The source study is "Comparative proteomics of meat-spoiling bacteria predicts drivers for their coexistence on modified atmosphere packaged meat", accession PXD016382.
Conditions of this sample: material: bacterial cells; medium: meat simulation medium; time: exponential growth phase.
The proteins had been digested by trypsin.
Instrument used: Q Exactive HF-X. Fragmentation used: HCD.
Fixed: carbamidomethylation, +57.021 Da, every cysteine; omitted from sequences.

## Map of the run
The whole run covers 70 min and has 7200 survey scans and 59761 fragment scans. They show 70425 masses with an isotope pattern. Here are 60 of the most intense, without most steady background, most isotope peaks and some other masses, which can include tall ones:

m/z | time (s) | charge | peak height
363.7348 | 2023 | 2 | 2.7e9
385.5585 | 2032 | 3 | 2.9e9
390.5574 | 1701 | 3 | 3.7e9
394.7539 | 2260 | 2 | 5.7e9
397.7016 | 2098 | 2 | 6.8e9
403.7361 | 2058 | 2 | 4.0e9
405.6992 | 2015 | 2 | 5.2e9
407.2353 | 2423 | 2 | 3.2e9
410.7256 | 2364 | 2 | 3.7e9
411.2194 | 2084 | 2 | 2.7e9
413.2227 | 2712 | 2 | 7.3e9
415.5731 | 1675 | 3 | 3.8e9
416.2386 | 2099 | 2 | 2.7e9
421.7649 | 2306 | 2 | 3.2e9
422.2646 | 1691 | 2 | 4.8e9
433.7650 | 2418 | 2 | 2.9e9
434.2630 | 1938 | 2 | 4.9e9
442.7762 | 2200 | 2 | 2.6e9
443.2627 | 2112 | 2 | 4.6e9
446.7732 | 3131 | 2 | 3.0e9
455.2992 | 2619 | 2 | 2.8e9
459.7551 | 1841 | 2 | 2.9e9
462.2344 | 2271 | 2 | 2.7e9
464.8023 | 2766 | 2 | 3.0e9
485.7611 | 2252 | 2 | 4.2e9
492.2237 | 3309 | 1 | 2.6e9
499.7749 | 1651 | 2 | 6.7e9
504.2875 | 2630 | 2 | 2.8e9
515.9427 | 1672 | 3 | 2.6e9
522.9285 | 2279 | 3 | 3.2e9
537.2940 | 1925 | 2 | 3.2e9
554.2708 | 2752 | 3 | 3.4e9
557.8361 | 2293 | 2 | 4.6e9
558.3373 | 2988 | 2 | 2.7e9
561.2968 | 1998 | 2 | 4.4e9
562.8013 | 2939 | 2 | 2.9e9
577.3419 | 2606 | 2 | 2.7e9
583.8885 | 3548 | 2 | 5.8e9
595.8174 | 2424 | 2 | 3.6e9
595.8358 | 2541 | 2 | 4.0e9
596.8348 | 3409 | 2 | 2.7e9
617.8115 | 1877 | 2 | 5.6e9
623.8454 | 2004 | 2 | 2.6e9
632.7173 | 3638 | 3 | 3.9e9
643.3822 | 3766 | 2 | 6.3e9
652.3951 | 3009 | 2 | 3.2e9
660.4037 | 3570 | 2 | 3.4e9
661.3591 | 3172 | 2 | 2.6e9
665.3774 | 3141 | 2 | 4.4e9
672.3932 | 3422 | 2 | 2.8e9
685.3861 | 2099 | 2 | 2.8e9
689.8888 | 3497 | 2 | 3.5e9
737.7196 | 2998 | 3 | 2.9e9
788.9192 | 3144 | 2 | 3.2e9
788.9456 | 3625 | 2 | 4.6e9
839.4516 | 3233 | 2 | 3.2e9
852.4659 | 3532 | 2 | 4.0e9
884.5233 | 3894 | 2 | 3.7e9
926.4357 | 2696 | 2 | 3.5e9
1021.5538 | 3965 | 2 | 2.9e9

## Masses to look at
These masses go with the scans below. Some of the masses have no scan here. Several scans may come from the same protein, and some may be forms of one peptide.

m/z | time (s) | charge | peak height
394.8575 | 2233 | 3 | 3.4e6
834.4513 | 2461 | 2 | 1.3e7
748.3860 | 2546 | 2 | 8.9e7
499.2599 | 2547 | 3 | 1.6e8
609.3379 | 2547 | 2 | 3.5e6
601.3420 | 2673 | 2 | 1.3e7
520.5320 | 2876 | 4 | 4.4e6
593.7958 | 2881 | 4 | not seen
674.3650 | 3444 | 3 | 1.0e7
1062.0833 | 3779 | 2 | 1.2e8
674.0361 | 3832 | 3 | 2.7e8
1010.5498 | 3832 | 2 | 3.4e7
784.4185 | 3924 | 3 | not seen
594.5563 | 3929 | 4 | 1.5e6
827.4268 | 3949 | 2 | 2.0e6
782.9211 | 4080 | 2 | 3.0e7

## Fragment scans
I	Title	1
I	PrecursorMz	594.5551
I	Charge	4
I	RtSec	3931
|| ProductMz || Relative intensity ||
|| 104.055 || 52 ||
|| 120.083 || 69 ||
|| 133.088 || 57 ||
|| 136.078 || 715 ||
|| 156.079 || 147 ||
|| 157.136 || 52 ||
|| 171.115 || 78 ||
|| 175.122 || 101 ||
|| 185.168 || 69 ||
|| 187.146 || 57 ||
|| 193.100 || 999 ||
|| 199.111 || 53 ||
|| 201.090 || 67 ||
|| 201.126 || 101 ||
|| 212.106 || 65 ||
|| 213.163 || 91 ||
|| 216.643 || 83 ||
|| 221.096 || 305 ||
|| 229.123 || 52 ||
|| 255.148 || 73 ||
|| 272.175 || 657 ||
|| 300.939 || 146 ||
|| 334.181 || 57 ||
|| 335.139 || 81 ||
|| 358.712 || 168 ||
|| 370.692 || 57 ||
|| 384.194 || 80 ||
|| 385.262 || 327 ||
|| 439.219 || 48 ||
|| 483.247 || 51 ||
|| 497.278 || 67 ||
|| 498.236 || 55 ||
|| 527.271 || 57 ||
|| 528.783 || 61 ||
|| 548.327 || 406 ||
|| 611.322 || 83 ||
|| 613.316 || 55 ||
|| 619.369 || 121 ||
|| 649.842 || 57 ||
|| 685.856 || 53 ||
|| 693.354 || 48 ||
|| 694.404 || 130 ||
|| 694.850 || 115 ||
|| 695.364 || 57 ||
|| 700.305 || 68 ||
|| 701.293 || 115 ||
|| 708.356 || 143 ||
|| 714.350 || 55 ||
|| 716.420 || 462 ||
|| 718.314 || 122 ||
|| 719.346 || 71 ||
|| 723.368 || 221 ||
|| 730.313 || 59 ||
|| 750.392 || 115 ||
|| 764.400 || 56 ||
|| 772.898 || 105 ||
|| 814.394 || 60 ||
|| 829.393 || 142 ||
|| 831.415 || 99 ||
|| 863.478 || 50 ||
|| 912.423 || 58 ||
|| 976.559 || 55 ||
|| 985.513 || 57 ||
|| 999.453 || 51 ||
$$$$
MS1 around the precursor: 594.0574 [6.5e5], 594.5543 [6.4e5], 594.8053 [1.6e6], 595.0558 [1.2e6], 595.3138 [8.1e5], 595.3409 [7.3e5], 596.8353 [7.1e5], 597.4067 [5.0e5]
Ions assigned:
175.12 → y1 +R
272.18 → y2 +P
385.26 → y3 +I
548.33 → y4 +Y
619.37 → y5 +A
716.42 → y6 +P
358.71 → y6++
912.42 → y8 +GD(+23.96)
999.45 → y9 +S
613.32 → y11++ +LL
694.85 → y12++ +Y
723.37 → y13++ +G
772.90 → y14++ +V
221.10 → b2 +GY
335.14 → b3 +N
718.31 → b7
831.42 → b8 +I
255.15 → y2-NH3
685.86 → y12-H2O++
714.35 → y13-H2O++
764.40 → y14-NH3++
700.31 → b7-H2O
701.29 → b7-NH3
814.39 → b8-NH3
193.10 → a2
171.12 → int(PT-CO)
185.17 → int(IV-CO)
199.11 → int(PT)
201.13 → int(LS)
212.11 → int(NP)
213.16 → int(IV)
334.18 → int(GYL)
384.19 → int(PTGQ)
497.28 → int(PTGQI)
136.08 → Imm-Y
Candidate peptides:
1. GYNPTGQIVGYLLSGDPAYIPR, carrying an aluminium ion in place of three protons (+23.958 Da) at an undetermined site, 90%
From: UPF0297 protein BTBSAS_110044 (yrzL, A0A2X0QDE3)

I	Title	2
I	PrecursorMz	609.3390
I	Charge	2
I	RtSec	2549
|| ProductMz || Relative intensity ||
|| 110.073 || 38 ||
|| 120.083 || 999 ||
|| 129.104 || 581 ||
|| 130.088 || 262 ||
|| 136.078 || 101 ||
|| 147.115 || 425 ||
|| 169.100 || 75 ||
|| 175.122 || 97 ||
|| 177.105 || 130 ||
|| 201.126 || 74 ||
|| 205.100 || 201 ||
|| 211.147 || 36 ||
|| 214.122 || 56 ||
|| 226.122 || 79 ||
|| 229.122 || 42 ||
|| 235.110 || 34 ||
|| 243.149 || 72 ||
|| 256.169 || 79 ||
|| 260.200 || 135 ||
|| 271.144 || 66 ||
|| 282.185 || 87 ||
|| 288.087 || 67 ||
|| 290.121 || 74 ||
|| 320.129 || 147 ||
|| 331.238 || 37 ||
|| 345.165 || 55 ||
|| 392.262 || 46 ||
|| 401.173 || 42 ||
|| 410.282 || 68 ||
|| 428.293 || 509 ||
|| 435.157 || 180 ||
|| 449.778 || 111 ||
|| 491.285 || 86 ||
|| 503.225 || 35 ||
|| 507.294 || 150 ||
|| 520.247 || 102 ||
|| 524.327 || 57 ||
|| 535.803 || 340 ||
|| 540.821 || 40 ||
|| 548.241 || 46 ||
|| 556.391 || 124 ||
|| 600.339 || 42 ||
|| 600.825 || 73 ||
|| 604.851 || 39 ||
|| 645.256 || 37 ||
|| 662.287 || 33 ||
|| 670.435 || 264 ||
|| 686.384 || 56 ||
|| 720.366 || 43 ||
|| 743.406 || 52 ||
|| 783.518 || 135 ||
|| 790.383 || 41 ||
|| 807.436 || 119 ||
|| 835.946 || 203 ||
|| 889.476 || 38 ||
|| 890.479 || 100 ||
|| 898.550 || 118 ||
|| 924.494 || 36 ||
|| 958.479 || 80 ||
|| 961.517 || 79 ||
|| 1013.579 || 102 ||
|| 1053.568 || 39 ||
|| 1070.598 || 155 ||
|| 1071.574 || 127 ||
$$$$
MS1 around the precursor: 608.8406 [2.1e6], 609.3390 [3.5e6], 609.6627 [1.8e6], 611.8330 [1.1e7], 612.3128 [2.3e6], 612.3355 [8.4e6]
Ions assigned:
147.12 → y1 +K
260.20 → y2 +I
331.24 → y3 +A
428.29 → y4 +P
556.39 → y5 +K
670.44 → y6 +N
783.52 → y7 +L
392.26 → y7++
898.55 → y8 +D
449.78 → y8++
1013.58 → y9 +D
507.29 → y9++
1070.60 → y10 +G
535.80 → y10++
205.10 → b2 +FG
320.13 → b3 +D
435.16 → b4 +D
548.24 → b5 +L
662.29 → b6 +N
790.38 → b7 +K
958.48 → b9 +PA
129.10 → y1-H2O
130.09 → y1-NH3
410.28 → y4-H2O
1053.57 → y10-NH3
645.26 → b6-NH3
177.11 → a2
520.25 → a5
600.34 → prec-H2O++
600.83 → prec-NH3++
169.10 → int(PA)
201.13 → int(DL-CO)
229.12 → int(DL)
243.15 → int(NK)
282.19 → int(PAI)
288.09 → int(GDD)
401.17 → int(GDDL)
120.08 → Imm-F
Candidate peptides:
1. FGDDLNKPAIK, 99%
From: UPF0297 protein BTBSAS_110044 (yrzL, A0A2X0QDE3)

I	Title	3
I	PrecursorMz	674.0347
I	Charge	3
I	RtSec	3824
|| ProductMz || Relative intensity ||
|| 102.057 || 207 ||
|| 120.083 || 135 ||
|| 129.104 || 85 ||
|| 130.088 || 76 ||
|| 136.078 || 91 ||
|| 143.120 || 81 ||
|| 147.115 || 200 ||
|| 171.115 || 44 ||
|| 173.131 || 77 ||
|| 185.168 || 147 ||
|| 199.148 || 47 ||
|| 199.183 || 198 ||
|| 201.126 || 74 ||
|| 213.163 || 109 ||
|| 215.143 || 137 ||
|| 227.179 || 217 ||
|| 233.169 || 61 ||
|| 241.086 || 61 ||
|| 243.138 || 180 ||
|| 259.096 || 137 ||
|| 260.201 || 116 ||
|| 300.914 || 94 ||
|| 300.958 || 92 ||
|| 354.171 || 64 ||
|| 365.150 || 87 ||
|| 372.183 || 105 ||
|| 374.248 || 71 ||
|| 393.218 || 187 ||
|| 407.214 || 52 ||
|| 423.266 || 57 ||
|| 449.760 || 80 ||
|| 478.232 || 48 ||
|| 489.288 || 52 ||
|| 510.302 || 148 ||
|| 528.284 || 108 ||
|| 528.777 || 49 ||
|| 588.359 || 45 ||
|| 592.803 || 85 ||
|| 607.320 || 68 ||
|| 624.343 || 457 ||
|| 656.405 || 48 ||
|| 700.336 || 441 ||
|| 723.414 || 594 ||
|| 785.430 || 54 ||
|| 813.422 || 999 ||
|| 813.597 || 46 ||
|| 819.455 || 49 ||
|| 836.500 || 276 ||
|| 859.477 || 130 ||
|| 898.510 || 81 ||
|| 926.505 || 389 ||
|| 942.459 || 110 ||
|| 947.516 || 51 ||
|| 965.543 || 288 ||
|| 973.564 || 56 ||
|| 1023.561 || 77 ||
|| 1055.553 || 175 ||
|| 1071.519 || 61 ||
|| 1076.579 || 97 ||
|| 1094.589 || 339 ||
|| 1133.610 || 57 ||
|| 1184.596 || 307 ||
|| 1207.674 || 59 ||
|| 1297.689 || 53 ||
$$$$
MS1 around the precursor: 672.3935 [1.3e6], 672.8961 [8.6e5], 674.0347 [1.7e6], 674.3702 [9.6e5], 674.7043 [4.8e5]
Ions assigned:
147.12 → y1 +K
260.20 → y2 +L
423.27 → y3 +Y
510.30 → y4 +S
624.34 → y5 +N
723.41 → y6 +V
836.50 → y7 +L
965.54 → y8 +E
1094.59 → y9 +E
1207.67 → y10 +I
171.12 → b2 +GL
700.34 → b6
813.42 → b7 +I
407.21 → b7++
926.51 → b8 +I
1055.55 → b9 +E
528.28 → b9++
1184.60 → b10 +E
592.80 → b10++
1297.69 → b11 +L
129.10 → y1-H2O
130.09 → y1-NH3
607.32 → y5-NH3
1076.58 → y9-H2O
143.12 → a2
785.43 → a7
898.51 → a8
185.17 → int(LV-CO)
199.18 → int(II-CO)
213.16 → int(LV)
215.14 → int(LE-CO)
227.18 → int(II)
241.09 → int(EE-H2O)
243.14 → int(LE)
259.10 → int(EE)
354.17 → int(IEE-H2O)
365.15 → int(NSY)
372.18 → int(IEE)
102.06 → Imm-E
136.08 → Imm-Y
Candidate peptides:
1. GLERDEIIEELVNSYLK, 99%
From: UPF0297 protein BTBSAS_110044 (yrzL, A0A2X0QDE3)

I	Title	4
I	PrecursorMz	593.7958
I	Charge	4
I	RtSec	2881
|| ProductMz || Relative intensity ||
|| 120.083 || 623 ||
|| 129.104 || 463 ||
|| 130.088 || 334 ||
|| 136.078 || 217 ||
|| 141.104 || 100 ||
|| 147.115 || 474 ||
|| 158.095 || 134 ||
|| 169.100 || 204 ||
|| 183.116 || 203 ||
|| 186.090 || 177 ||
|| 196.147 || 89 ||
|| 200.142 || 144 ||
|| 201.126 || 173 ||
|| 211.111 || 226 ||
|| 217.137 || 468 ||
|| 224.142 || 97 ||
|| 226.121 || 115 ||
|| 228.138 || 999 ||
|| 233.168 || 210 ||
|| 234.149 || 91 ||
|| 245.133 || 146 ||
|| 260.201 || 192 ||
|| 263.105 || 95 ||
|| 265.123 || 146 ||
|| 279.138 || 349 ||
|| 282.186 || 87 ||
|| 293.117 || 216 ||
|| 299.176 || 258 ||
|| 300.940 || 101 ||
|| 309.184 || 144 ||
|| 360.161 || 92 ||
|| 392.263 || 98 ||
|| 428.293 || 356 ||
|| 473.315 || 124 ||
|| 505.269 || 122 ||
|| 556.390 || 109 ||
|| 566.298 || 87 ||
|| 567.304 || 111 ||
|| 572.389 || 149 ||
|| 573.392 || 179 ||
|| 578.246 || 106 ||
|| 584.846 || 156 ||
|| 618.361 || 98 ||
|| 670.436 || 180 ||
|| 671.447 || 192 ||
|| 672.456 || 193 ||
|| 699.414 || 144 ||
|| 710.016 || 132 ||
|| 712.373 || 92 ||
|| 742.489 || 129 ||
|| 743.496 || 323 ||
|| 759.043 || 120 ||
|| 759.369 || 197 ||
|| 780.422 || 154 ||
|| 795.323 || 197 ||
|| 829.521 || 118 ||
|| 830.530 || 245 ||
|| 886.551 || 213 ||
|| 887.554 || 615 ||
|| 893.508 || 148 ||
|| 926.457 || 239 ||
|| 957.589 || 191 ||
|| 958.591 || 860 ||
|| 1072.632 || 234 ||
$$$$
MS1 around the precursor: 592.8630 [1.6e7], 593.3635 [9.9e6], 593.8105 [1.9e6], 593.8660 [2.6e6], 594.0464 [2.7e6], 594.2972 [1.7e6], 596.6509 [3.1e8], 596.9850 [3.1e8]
Relative to scan 2, the neutral mass is about 1154.49 Da heavier. Shared peaks include that scan's y1, y2, y4, y5, y6 and y7++.
Ions assigned:
147.12 → y1 +K
260.20 → y2 +I
428.29 → y4 +PA
556.39 → y5 +K
670.44 → y6 +N
392.26 → y7++ +L
710.02 → y18+++
759.04 → y19+++ +F
245.13 → b2 +PF
360.16 → b3 +D
578.25 → b9++
795.32 → b13++
129.10 → y1-H2O
130.09 → y1-NH3
217.14 → a2
282.19 → int(PAI)
120.08 → Imm-F
136.08 → Imm-Y
Candidate peptides:
1. PFDETMRYDFGDDLNKPAIK, 99%
From: UPF0297 protein BTBSAS_110044 (yrzL, A0A2X0QDE3)

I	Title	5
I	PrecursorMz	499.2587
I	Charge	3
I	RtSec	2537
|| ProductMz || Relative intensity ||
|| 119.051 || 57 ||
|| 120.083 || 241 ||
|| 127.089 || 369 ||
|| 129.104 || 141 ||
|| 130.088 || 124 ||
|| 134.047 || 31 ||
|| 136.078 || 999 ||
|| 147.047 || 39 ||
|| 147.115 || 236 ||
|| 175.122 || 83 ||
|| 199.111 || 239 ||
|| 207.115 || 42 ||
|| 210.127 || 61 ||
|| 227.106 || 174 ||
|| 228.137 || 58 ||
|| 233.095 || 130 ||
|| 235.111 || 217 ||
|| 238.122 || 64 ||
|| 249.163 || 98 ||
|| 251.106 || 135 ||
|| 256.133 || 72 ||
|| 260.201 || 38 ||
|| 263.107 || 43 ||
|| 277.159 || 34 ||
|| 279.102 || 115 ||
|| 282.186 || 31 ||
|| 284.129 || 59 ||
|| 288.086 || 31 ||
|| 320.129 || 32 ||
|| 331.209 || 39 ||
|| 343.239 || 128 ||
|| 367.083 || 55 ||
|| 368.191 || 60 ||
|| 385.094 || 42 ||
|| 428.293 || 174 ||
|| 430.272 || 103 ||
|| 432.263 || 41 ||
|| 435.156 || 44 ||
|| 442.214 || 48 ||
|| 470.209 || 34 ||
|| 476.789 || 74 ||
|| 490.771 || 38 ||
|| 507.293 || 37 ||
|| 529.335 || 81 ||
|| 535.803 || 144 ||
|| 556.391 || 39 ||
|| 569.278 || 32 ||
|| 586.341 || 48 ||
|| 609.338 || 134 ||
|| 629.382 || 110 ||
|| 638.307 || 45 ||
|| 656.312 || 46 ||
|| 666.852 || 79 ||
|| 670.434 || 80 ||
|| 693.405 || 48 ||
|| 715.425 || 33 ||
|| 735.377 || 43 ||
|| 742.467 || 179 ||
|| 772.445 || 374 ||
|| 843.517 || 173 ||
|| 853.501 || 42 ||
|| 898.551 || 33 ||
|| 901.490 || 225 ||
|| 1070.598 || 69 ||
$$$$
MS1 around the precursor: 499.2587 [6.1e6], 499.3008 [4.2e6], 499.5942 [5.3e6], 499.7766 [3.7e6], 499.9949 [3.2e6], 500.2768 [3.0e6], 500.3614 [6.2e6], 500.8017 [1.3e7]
Against scan 2, this peptide measures about 278.09 Da heavier. The two peak together, so the shorter may have broken off the longer in the ion source. The peaks in common include that scan's y2, y4, y5, y6, y8, y9++, y10 and y10++.
Ions assigned:
147.12 → y1 +K
260.20 → y2 +I
428.29 → y4 +PA
556.39 → y5 +K
670.43 → y6 +N
898.55 → y8 +DL
507.29 → y9++ +D
1070.60 → y10 +G
535.80 → y10++
609.34 → y11++ +F
666.85 → y12++ +D
279.10 → b2 +YD
129.10 → y1-H2O
130.09 → y1-NH3
251.11 → a2
282.19 → int(PAI)
288.09 → int(GDD)
320.13 → int(DFG)
435.16 → int(DFGD)
120.08 → Imm-F
136.08 → Imm-Y
Candidate peptides:
1. YDFGDDLNKPAIK, 99%
From: UPF0297 protein BTBSAS_110044 (yrzL, A0A2X0QDE3)

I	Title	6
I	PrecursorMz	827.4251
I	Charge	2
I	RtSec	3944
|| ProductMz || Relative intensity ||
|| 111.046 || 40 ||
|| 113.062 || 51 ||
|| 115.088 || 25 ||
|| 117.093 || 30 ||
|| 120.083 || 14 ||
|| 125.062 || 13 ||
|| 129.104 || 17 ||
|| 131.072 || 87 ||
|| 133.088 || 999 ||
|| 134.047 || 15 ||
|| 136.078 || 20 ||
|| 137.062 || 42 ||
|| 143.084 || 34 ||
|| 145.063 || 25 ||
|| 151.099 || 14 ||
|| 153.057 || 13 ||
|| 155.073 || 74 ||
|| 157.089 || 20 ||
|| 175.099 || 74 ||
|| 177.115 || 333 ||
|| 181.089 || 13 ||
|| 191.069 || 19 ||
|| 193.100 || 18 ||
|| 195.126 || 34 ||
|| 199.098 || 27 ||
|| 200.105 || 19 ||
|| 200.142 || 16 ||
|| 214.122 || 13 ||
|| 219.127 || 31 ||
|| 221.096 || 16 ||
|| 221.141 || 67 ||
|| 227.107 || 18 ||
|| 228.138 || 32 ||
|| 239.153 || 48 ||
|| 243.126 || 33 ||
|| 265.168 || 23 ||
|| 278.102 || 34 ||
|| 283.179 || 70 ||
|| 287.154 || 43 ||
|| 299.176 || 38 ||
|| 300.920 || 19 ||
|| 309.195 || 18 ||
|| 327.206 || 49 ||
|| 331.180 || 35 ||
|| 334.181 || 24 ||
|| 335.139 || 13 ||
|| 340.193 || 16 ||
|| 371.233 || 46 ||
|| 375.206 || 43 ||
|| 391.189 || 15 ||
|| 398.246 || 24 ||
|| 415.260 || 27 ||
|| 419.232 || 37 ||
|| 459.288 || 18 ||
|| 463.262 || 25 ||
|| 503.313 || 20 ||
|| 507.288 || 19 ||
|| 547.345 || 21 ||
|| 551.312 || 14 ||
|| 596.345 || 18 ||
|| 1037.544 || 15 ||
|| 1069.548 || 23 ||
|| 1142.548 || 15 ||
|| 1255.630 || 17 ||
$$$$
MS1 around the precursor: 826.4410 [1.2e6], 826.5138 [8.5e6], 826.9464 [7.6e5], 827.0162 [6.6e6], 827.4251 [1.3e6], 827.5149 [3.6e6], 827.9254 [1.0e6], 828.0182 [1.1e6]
Ions assigned:
134.05 → y1 +D
191.07 → y2 +G
278.10 → y3 +S
391.19 → y4 +L
221.10 → b2 +GY
335.14 → b3 +N
193.10 → a2
136.08 → Imm-Y
Candidate peptides:
1. GYNPTGQIVGYLLSGD, 50%
From: UPF0297 protein BTBSAS_110044 (yrzL, A0A2X0QDE3), if the peptide is right

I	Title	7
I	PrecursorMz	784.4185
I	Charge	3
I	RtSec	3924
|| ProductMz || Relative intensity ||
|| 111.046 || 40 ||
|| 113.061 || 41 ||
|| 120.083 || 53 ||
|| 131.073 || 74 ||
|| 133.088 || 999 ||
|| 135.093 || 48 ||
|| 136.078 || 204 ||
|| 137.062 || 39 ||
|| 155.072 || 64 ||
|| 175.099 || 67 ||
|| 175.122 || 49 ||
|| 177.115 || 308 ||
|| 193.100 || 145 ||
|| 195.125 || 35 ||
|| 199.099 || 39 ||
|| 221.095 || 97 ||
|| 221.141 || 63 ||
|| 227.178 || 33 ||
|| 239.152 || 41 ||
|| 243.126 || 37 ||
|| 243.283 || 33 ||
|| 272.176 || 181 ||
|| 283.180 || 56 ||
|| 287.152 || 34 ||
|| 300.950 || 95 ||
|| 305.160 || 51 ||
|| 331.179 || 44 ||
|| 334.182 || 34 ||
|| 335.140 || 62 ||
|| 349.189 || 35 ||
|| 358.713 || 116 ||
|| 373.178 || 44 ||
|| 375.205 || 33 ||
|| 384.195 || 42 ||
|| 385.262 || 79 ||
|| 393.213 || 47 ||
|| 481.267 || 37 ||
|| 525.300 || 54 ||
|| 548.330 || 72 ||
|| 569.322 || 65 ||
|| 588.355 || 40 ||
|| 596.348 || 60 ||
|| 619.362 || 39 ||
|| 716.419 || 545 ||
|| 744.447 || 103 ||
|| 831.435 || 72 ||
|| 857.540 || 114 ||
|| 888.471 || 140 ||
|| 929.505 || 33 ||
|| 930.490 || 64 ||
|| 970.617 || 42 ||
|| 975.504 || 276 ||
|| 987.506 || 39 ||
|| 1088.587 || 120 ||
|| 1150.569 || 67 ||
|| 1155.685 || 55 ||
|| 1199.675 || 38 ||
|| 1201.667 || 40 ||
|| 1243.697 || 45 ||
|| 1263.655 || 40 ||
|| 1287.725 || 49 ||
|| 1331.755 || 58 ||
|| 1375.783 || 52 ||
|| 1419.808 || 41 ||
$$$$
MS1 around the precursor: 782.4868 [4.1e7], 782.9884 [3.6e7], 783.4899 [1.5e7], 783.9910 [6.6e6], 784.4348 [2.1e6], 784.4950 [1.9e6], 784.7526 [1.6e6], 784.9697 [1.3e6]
Against scan 1, the neutral mass is about 23.96 Da lighter. The peaks in common include scan 1's b3, y1, y2, y3, y4, y5, y6 and y6++. Shifted by that mass: scan 1's y8 to 888.47, y9 to 975.50.
Ions assigned:
175.12 → y1 +R
272.18 → y2 +P
385.26 → y3 +I
548.33 → y4 +Y
619.36 → y5 +A
716.42 → y6 +P
358.71 → y6++
888.47 → y8 +GD
975.50 → y9 +S
1088.59 → y10 +L
1201.67 → y11 +L
221.10 → b2 +GY
335.14 → b3 +N
930.49 → b9
987.51 → b10 +G
1150.57 → b11 +Y
1263.66 → b12 +L
193.10 → a2
334.18 → int(GYL)
373.18 → int(LSGD)
384.20 → int(PTGQ)
596.35 → int(PTGQIV)
136.08 → Imm-Y
Candidate peptides:
1. GYNPTGQIVGYLLSGDPAYIPR, 99%
From: UPF0297 protein BTBSAS_110044 (yrzL, A0A2X0QDE3)

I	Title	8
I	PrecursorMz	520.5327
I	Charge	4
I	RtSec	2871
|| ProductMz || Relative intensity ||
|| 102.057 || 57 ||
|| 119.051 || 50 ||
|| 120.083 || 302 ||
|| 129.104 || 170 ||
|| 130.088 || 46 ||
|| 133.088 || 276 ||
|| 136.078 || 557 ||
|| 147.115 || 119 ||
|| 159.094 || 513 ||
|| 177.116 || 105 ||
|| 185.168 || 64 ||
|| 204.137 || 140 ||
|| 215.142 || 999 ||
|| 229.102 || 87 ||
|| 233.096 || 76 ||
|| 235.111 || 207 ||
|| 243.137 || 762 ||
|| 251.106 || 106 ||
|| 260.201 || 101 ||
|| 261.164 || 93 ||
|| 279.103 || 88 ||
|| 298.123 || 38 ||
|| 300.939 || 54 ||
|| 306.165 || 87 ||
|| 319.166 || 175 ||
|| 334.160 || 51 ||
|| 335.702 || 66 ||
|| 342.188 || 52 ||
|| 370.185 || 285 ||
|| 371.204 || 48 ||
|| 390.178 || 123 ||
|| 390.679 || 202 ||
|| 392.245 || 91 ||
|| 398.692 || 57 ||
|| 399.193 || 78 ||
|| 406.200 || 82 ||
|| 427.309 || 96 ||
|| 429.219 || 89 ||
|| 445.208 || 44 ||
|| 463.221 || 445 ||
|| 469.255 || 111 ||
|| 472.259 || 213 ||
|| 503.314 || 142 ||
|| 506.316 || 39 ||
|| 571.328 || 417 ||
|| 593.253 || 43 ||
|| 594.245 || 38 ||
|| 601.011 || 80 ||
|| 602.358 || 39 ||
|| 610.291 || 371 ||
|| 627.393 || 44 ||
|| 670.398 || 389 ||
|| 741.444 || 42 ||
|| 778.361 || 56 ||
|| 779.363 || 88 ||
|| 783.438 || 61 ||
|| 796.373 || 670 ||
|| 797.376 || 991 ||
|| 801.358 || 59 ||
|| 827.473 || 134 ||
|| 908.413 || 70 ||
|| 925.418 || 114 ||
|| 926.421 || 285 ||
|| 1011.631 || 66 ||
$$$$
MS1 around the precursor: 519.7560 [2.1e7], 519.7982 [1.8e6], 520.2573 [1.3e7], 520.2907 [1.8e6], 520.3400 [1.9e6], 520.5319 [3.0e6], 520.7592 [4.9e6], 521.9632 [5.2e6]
Compared with scan 5, the neutral mass is about 583.35 Da heavier. Recurring here: that scan's b2 and y1. Moved by the same mass, divided by the ion's charge: scan 5's y4 to 1011.63 (y9 here), y10++ to 827.47 (y15++ here).
Ions assigned:
147.12 → y1 +K
602.36 → y5
1011.63 → y9
506.32 → y9++
627.39 → y11++ +NK
741.44 → y13++ +DL
827.47 → y15++ +GD
601.01 → y16+++ +F
279.10 → b2 +YD
129.10 → y1-H2O
130.09 → y1-NH3
251.11 → a2
120.08 → Imm-F
136.08 → Imm-Y
Candidate peptides:
1. YDFGDDLNKPAIKDVLQK, 90%
From: UPF0297 protein BTBSAS_110044 (yrzL, A0A2X0QDE3)

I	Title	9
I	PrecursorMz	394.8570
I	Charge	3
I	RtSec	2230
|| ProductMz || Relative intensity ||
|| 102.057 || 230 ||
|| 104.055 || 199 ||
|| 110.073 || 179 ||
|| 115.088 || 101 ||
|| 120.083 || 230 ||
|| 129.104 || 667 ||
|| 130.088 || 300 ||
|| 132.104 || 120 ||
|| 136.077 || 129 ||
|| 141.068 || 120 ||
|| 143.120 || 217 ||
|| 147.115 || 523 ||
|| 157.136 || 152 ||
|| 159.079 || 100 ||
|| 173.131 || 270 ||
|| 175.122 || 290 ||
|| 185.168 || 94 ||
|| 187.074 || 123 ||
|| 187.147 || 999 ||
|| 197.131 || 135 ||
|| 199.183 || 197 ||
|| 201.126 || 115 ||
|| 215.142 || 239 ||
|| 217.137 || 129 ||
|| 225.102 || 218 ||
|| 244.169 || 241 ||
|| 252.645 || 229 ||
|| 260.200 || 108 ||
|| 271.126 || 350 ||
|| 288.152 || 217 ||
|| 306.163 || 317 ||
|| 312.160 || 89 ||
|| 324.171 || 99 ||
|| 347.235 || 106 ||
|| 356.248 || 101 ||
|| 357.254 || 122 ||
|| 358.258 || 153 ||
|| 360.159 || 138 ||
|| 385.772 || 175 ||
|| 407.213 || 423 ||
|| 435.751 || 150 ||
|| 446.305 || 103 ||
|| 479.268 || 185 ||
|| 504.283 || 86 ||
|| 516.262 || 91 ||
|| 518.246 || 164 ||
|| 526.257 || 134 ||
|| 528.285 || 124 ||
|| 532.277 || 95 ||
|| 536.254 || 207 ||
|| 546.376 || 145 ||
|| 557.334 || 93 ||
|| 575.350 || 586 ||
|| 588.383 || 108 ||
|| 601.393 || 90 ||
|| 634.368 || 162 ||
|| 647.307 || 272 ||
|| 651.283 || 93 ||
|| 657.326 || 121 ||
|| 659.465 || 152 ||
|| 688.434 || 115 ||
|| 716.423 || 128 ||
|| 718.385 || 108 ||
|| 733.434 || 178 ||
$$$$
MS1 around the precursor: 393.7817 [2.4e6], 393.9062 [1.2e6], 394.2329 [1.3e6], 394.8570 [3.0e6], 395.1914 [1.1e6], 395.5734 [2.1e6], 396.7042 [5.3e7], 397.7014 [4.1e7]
Ions assigned:
175.12 → y1 +R
306.16 → y2 +M
407.21 → y3 +T
536.25 → y4 +E
651.28 → y5 +D
526.26 → y8++ +RPF
288.15 → b2 +MR
532.28 → b4 +PF
647.31 → b5 +D
518.25 → y4-H2O
271.13 → b2-NH3
504.28 → a4
360.16 → int(PFD)
516.26 → int(RPFD)
102.06 → Imm-E
104.06 → Imm-M
120.08 → Imm-F
Candidate peptides:
1. MRPFDETMR, 99%
From: UPF0297 protein BTBSAS_110044 (yrzL, A0A2X0QDE3)

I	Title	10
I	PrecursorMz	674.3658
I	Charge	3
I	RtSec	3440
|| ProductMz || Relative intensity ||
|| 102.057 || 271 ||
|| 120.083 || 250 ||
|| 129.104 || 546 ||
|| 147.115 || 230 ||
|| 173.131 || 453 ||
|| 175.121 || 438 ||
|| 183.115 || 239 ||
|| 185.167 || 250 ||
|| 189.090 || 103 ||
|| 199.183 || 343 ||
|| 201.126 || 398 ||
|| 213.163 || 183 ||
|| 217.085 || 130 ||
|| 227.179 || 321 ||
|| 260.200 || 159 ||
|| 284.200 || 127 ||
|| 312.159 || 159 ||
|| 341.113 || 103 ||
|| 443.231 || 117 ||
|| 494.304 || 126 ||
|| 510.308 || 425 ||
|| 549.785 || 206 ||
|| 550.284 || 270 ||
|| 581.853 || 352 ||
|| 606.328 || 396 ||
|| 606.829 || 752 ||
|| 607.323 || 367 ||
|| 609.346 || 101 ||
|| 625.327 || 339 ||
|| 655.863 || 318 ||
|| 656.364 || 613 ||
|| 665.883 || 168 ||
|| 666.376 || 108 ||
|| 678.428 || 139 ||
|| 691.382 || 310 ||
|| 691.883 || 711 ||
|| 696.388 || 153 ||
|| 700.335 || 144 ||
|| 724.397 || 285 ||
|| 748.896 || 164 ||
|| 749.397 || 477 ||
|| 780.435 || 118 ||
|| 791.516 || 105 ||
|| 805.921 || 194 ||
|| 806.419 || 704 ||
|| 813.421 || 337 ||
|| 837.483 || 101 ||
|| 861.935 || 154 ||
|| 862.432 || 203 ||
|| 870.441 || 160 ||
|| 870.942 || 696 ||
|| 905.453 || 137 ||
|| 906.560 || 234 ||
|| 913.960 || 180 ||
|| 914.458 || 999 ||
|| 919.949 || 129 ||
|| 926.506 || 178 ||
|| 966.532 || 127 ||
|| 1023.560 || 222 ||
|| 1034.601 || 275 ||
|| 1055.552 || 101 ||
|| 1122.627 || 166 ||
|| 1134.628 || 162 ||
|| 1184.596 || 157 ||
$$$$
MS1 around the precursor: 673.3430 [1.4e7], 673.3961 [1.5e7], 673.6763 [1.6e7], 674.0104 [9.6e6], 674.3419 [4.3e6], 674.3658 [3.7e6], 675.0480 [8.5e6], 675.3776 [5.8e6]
Relative to scan 3, this peptide measures about 0.99 Da heavier. The peaks in common include that scan's b6, b7, b8, b9, b10, y1 and y2. Shifted by that mass: that scan's y5 to 625.33, y6 to 724.40, y7 to 837.48, y8 to 966.53.
Ions assigned:
147.12 → y1 +K
260.20 → y2 +L
625.33 → y5 +N(+0.98)SY
724.40 → y6 +V
837.48 → y7 +L
966.53 → y8 +E
700.34 → b6
813.42 → b7 +I
926.51 → b8 +I
1055.55 → b9 +E
1184.60 → b10 +E
129.10 → y1-H2O
102.06 → Imm-E
Candidate peptides:
1. GLERDEIIEELVN(+0.98)SYLK, 90%
From: UPF0297 protein BTBSAS_110044 (yrzL, A0A2X0QDE3)

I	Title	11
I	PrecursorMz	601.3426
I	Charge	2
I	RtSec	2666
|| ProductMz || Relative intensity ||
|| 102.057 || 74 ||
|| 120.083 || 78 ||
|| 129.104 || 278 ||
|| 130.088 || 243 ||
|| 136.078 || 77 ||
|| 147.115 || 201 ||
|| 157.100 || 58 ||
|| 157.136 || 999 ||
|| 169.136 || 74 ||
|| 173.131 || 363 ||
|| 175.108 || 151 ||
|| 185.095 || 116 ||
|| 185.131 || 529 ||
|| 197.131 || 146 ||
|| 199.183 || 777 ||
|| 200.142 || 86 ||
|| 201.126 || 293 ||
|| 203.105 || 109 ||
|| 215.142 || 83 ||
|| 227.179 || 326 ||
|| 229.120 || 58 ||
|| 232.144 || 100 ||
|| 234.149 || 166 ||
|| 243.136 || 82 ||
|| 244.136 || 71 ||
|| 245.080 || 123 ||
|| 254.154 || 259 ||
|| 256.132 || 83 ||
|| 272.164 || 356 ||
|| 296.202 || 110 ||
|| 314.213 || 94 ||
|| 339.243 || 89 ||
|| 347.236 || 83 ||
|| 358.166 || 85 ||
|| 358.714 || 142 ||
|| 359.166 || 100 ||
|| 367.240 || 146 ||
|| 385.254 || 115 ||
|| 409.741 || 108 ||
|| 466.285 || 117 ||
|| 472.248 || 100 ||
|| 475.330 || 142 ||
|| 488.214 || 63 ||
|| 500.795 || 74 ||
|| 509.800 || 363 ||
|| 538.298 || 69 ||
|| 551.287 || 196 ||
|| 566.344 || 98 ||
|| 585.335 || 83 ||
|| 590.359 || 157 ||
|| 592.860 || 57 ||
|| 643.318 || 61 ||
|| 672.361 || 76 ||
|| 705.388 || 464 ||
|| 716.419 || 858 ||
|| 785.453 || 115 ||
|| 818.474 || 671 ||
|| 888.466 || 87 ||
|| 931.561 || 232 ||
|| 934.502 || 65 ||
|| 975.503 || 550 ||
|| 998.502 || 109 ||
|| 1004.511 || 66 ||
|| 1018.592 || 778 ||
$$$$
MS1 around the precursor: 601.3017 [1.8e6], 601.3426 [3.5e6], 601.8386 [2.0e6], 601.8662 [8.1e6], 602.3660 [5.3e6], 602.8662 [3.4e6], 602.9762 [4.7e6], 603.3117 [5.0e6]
Relative to scan 7, this peptide measures about 1149.56 Da lighter. Shared peaks include that scan's y6, y6++, y8 and y9.
Ions assigned:
716.42 → y6
358.71 → y6++
888.47 → y8 +GD
975.50 → y9 +S
227.18 → b2 +LL
314.21 → b3 +S
296.20 → b3-H2O
199.18 → a2
136.08 → Imm-Y
Candidate peptides:
1. LLSGDPAYIPR, 60%
From: UPF0297 protein BTBSAS_110044 (yrzL, A0A2X0QDE3), if the peptide is right

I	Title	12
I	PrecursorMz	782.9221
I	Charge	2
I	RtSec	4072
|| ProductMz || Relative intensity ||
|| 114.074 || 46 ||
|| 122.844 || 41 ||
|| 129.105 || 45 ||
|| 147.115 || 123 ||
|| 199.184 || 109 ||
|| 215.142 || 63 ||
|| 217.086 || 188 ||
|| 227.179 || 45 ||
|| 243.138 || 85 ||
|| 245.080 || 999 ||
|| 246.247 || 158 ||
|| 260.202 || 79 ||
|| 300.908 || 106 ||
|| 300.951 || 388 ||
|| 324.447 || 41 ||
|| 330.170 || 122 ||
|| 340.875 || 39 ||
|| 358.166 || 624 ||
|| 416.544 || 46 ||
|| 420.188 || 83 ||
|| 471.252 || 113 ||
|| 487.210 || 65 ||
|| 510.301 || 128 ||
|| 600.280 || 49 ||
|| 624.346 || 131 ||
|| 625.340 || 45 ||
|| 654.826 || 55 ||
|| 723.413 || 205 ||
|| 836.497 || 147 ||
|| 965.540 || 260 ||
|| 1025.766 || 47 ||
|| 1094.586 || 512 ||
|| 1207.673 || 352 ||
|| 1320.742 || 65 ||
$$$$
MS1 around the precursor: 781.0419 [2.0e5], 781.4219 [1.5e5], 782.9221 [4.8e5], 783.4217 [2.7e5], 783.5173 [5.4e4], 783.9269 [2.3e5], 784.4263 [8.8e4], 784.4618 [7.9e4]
Compared with scan 3, the neutral mass is about 455.25 Da lighter. The peaks in common include scan 3's y2, y4, y5, y6, y7, y8, y9 and y10. Moved by the same mass: that scan's b6 to 245.08 (b2 here), b7 to 358.17 (b3 here), b8 to 471.25 (b4 here).
Ions assigned:
147.12 → y1 +K
260.20 → y2 +L
510.30 → y4 +SY
624.35 → y5 +N
723.41 → y6 +V
836.50 → y7 +L
965.54 → y8 +E
1094.59 → y9 +E
1207.67 → y10 +I
245.08 → b2 +DE
358.17 → b3 +I
471.25 → b4 +I
129.11 → y1-H2O
217.09 → a2
330.17 → a3
199.18 → int(II-CO)
215.14 → int(EI-CO)
227.18 → int(II)
243.14 → int(EI)
Candidate peptides:
1. DEIIEELVNSYLK, 99%
From: UPF0297 protein BTBSAS_110044 (yrzL, A0A2X0QDE3)

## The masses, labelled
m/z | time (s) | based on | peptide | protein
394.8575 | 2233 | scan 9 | MRPFDETMR | yrzL
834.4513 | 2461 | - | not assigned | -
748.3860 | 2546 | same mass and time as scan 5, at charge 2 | YDFGDDLNKPAIK | yrzL
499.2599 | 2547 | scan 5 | YDFGDDLNKPAIK | yrzL
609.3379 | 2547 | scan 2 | FGDDLNKPAIK | yrzL
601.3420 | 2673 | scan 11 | LLSGDPAYIPR (uncertain) | yrzL, if the peptide is right
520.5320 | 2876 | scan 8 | YDFGDDLNKPAIKDVLQK | yrzL
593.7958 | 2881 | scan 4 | PFDETMRYDFGDDLNKPAIK | yrzL
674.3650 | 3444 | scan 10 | GLERDEIIEELVN(+0.98)SYLK | yrzL
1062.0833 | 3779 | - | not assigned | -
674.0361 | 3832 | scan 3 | GLERDEIIEELVNSYLK | yrzL
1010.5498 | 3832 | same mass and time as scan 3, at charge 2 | GLERDEIIEELVNSYLK | yrzL
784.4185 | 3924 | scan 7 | GYNPTGQIVGYLLSGDPAYIPR | yrzL
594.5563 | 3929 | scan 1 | GYNPTGQIVGYLLSGDPAYIPR with an aluminium ion in place of three protons (+23.958 Da) (unlocalised) | yrzL
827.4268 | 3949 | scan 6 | GYNPTGQIVGYLLSGD (only a guess) | yrzL, if the peptide is right
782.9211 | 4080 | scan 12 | DEIIEELVNSYLK | yrzL

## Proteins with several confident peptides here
- Scans 1, 2, 3, 4, 5, 7, 8, 9, 10 and 12: 8 peptides of UPF0297 protein BTBSAS_110044 (yrzL, A0A2X0QDE3). These scans cover residues 2-28, 37-58 and 68-84 of its 90 residues. Scans 6 and 11 may belong here too.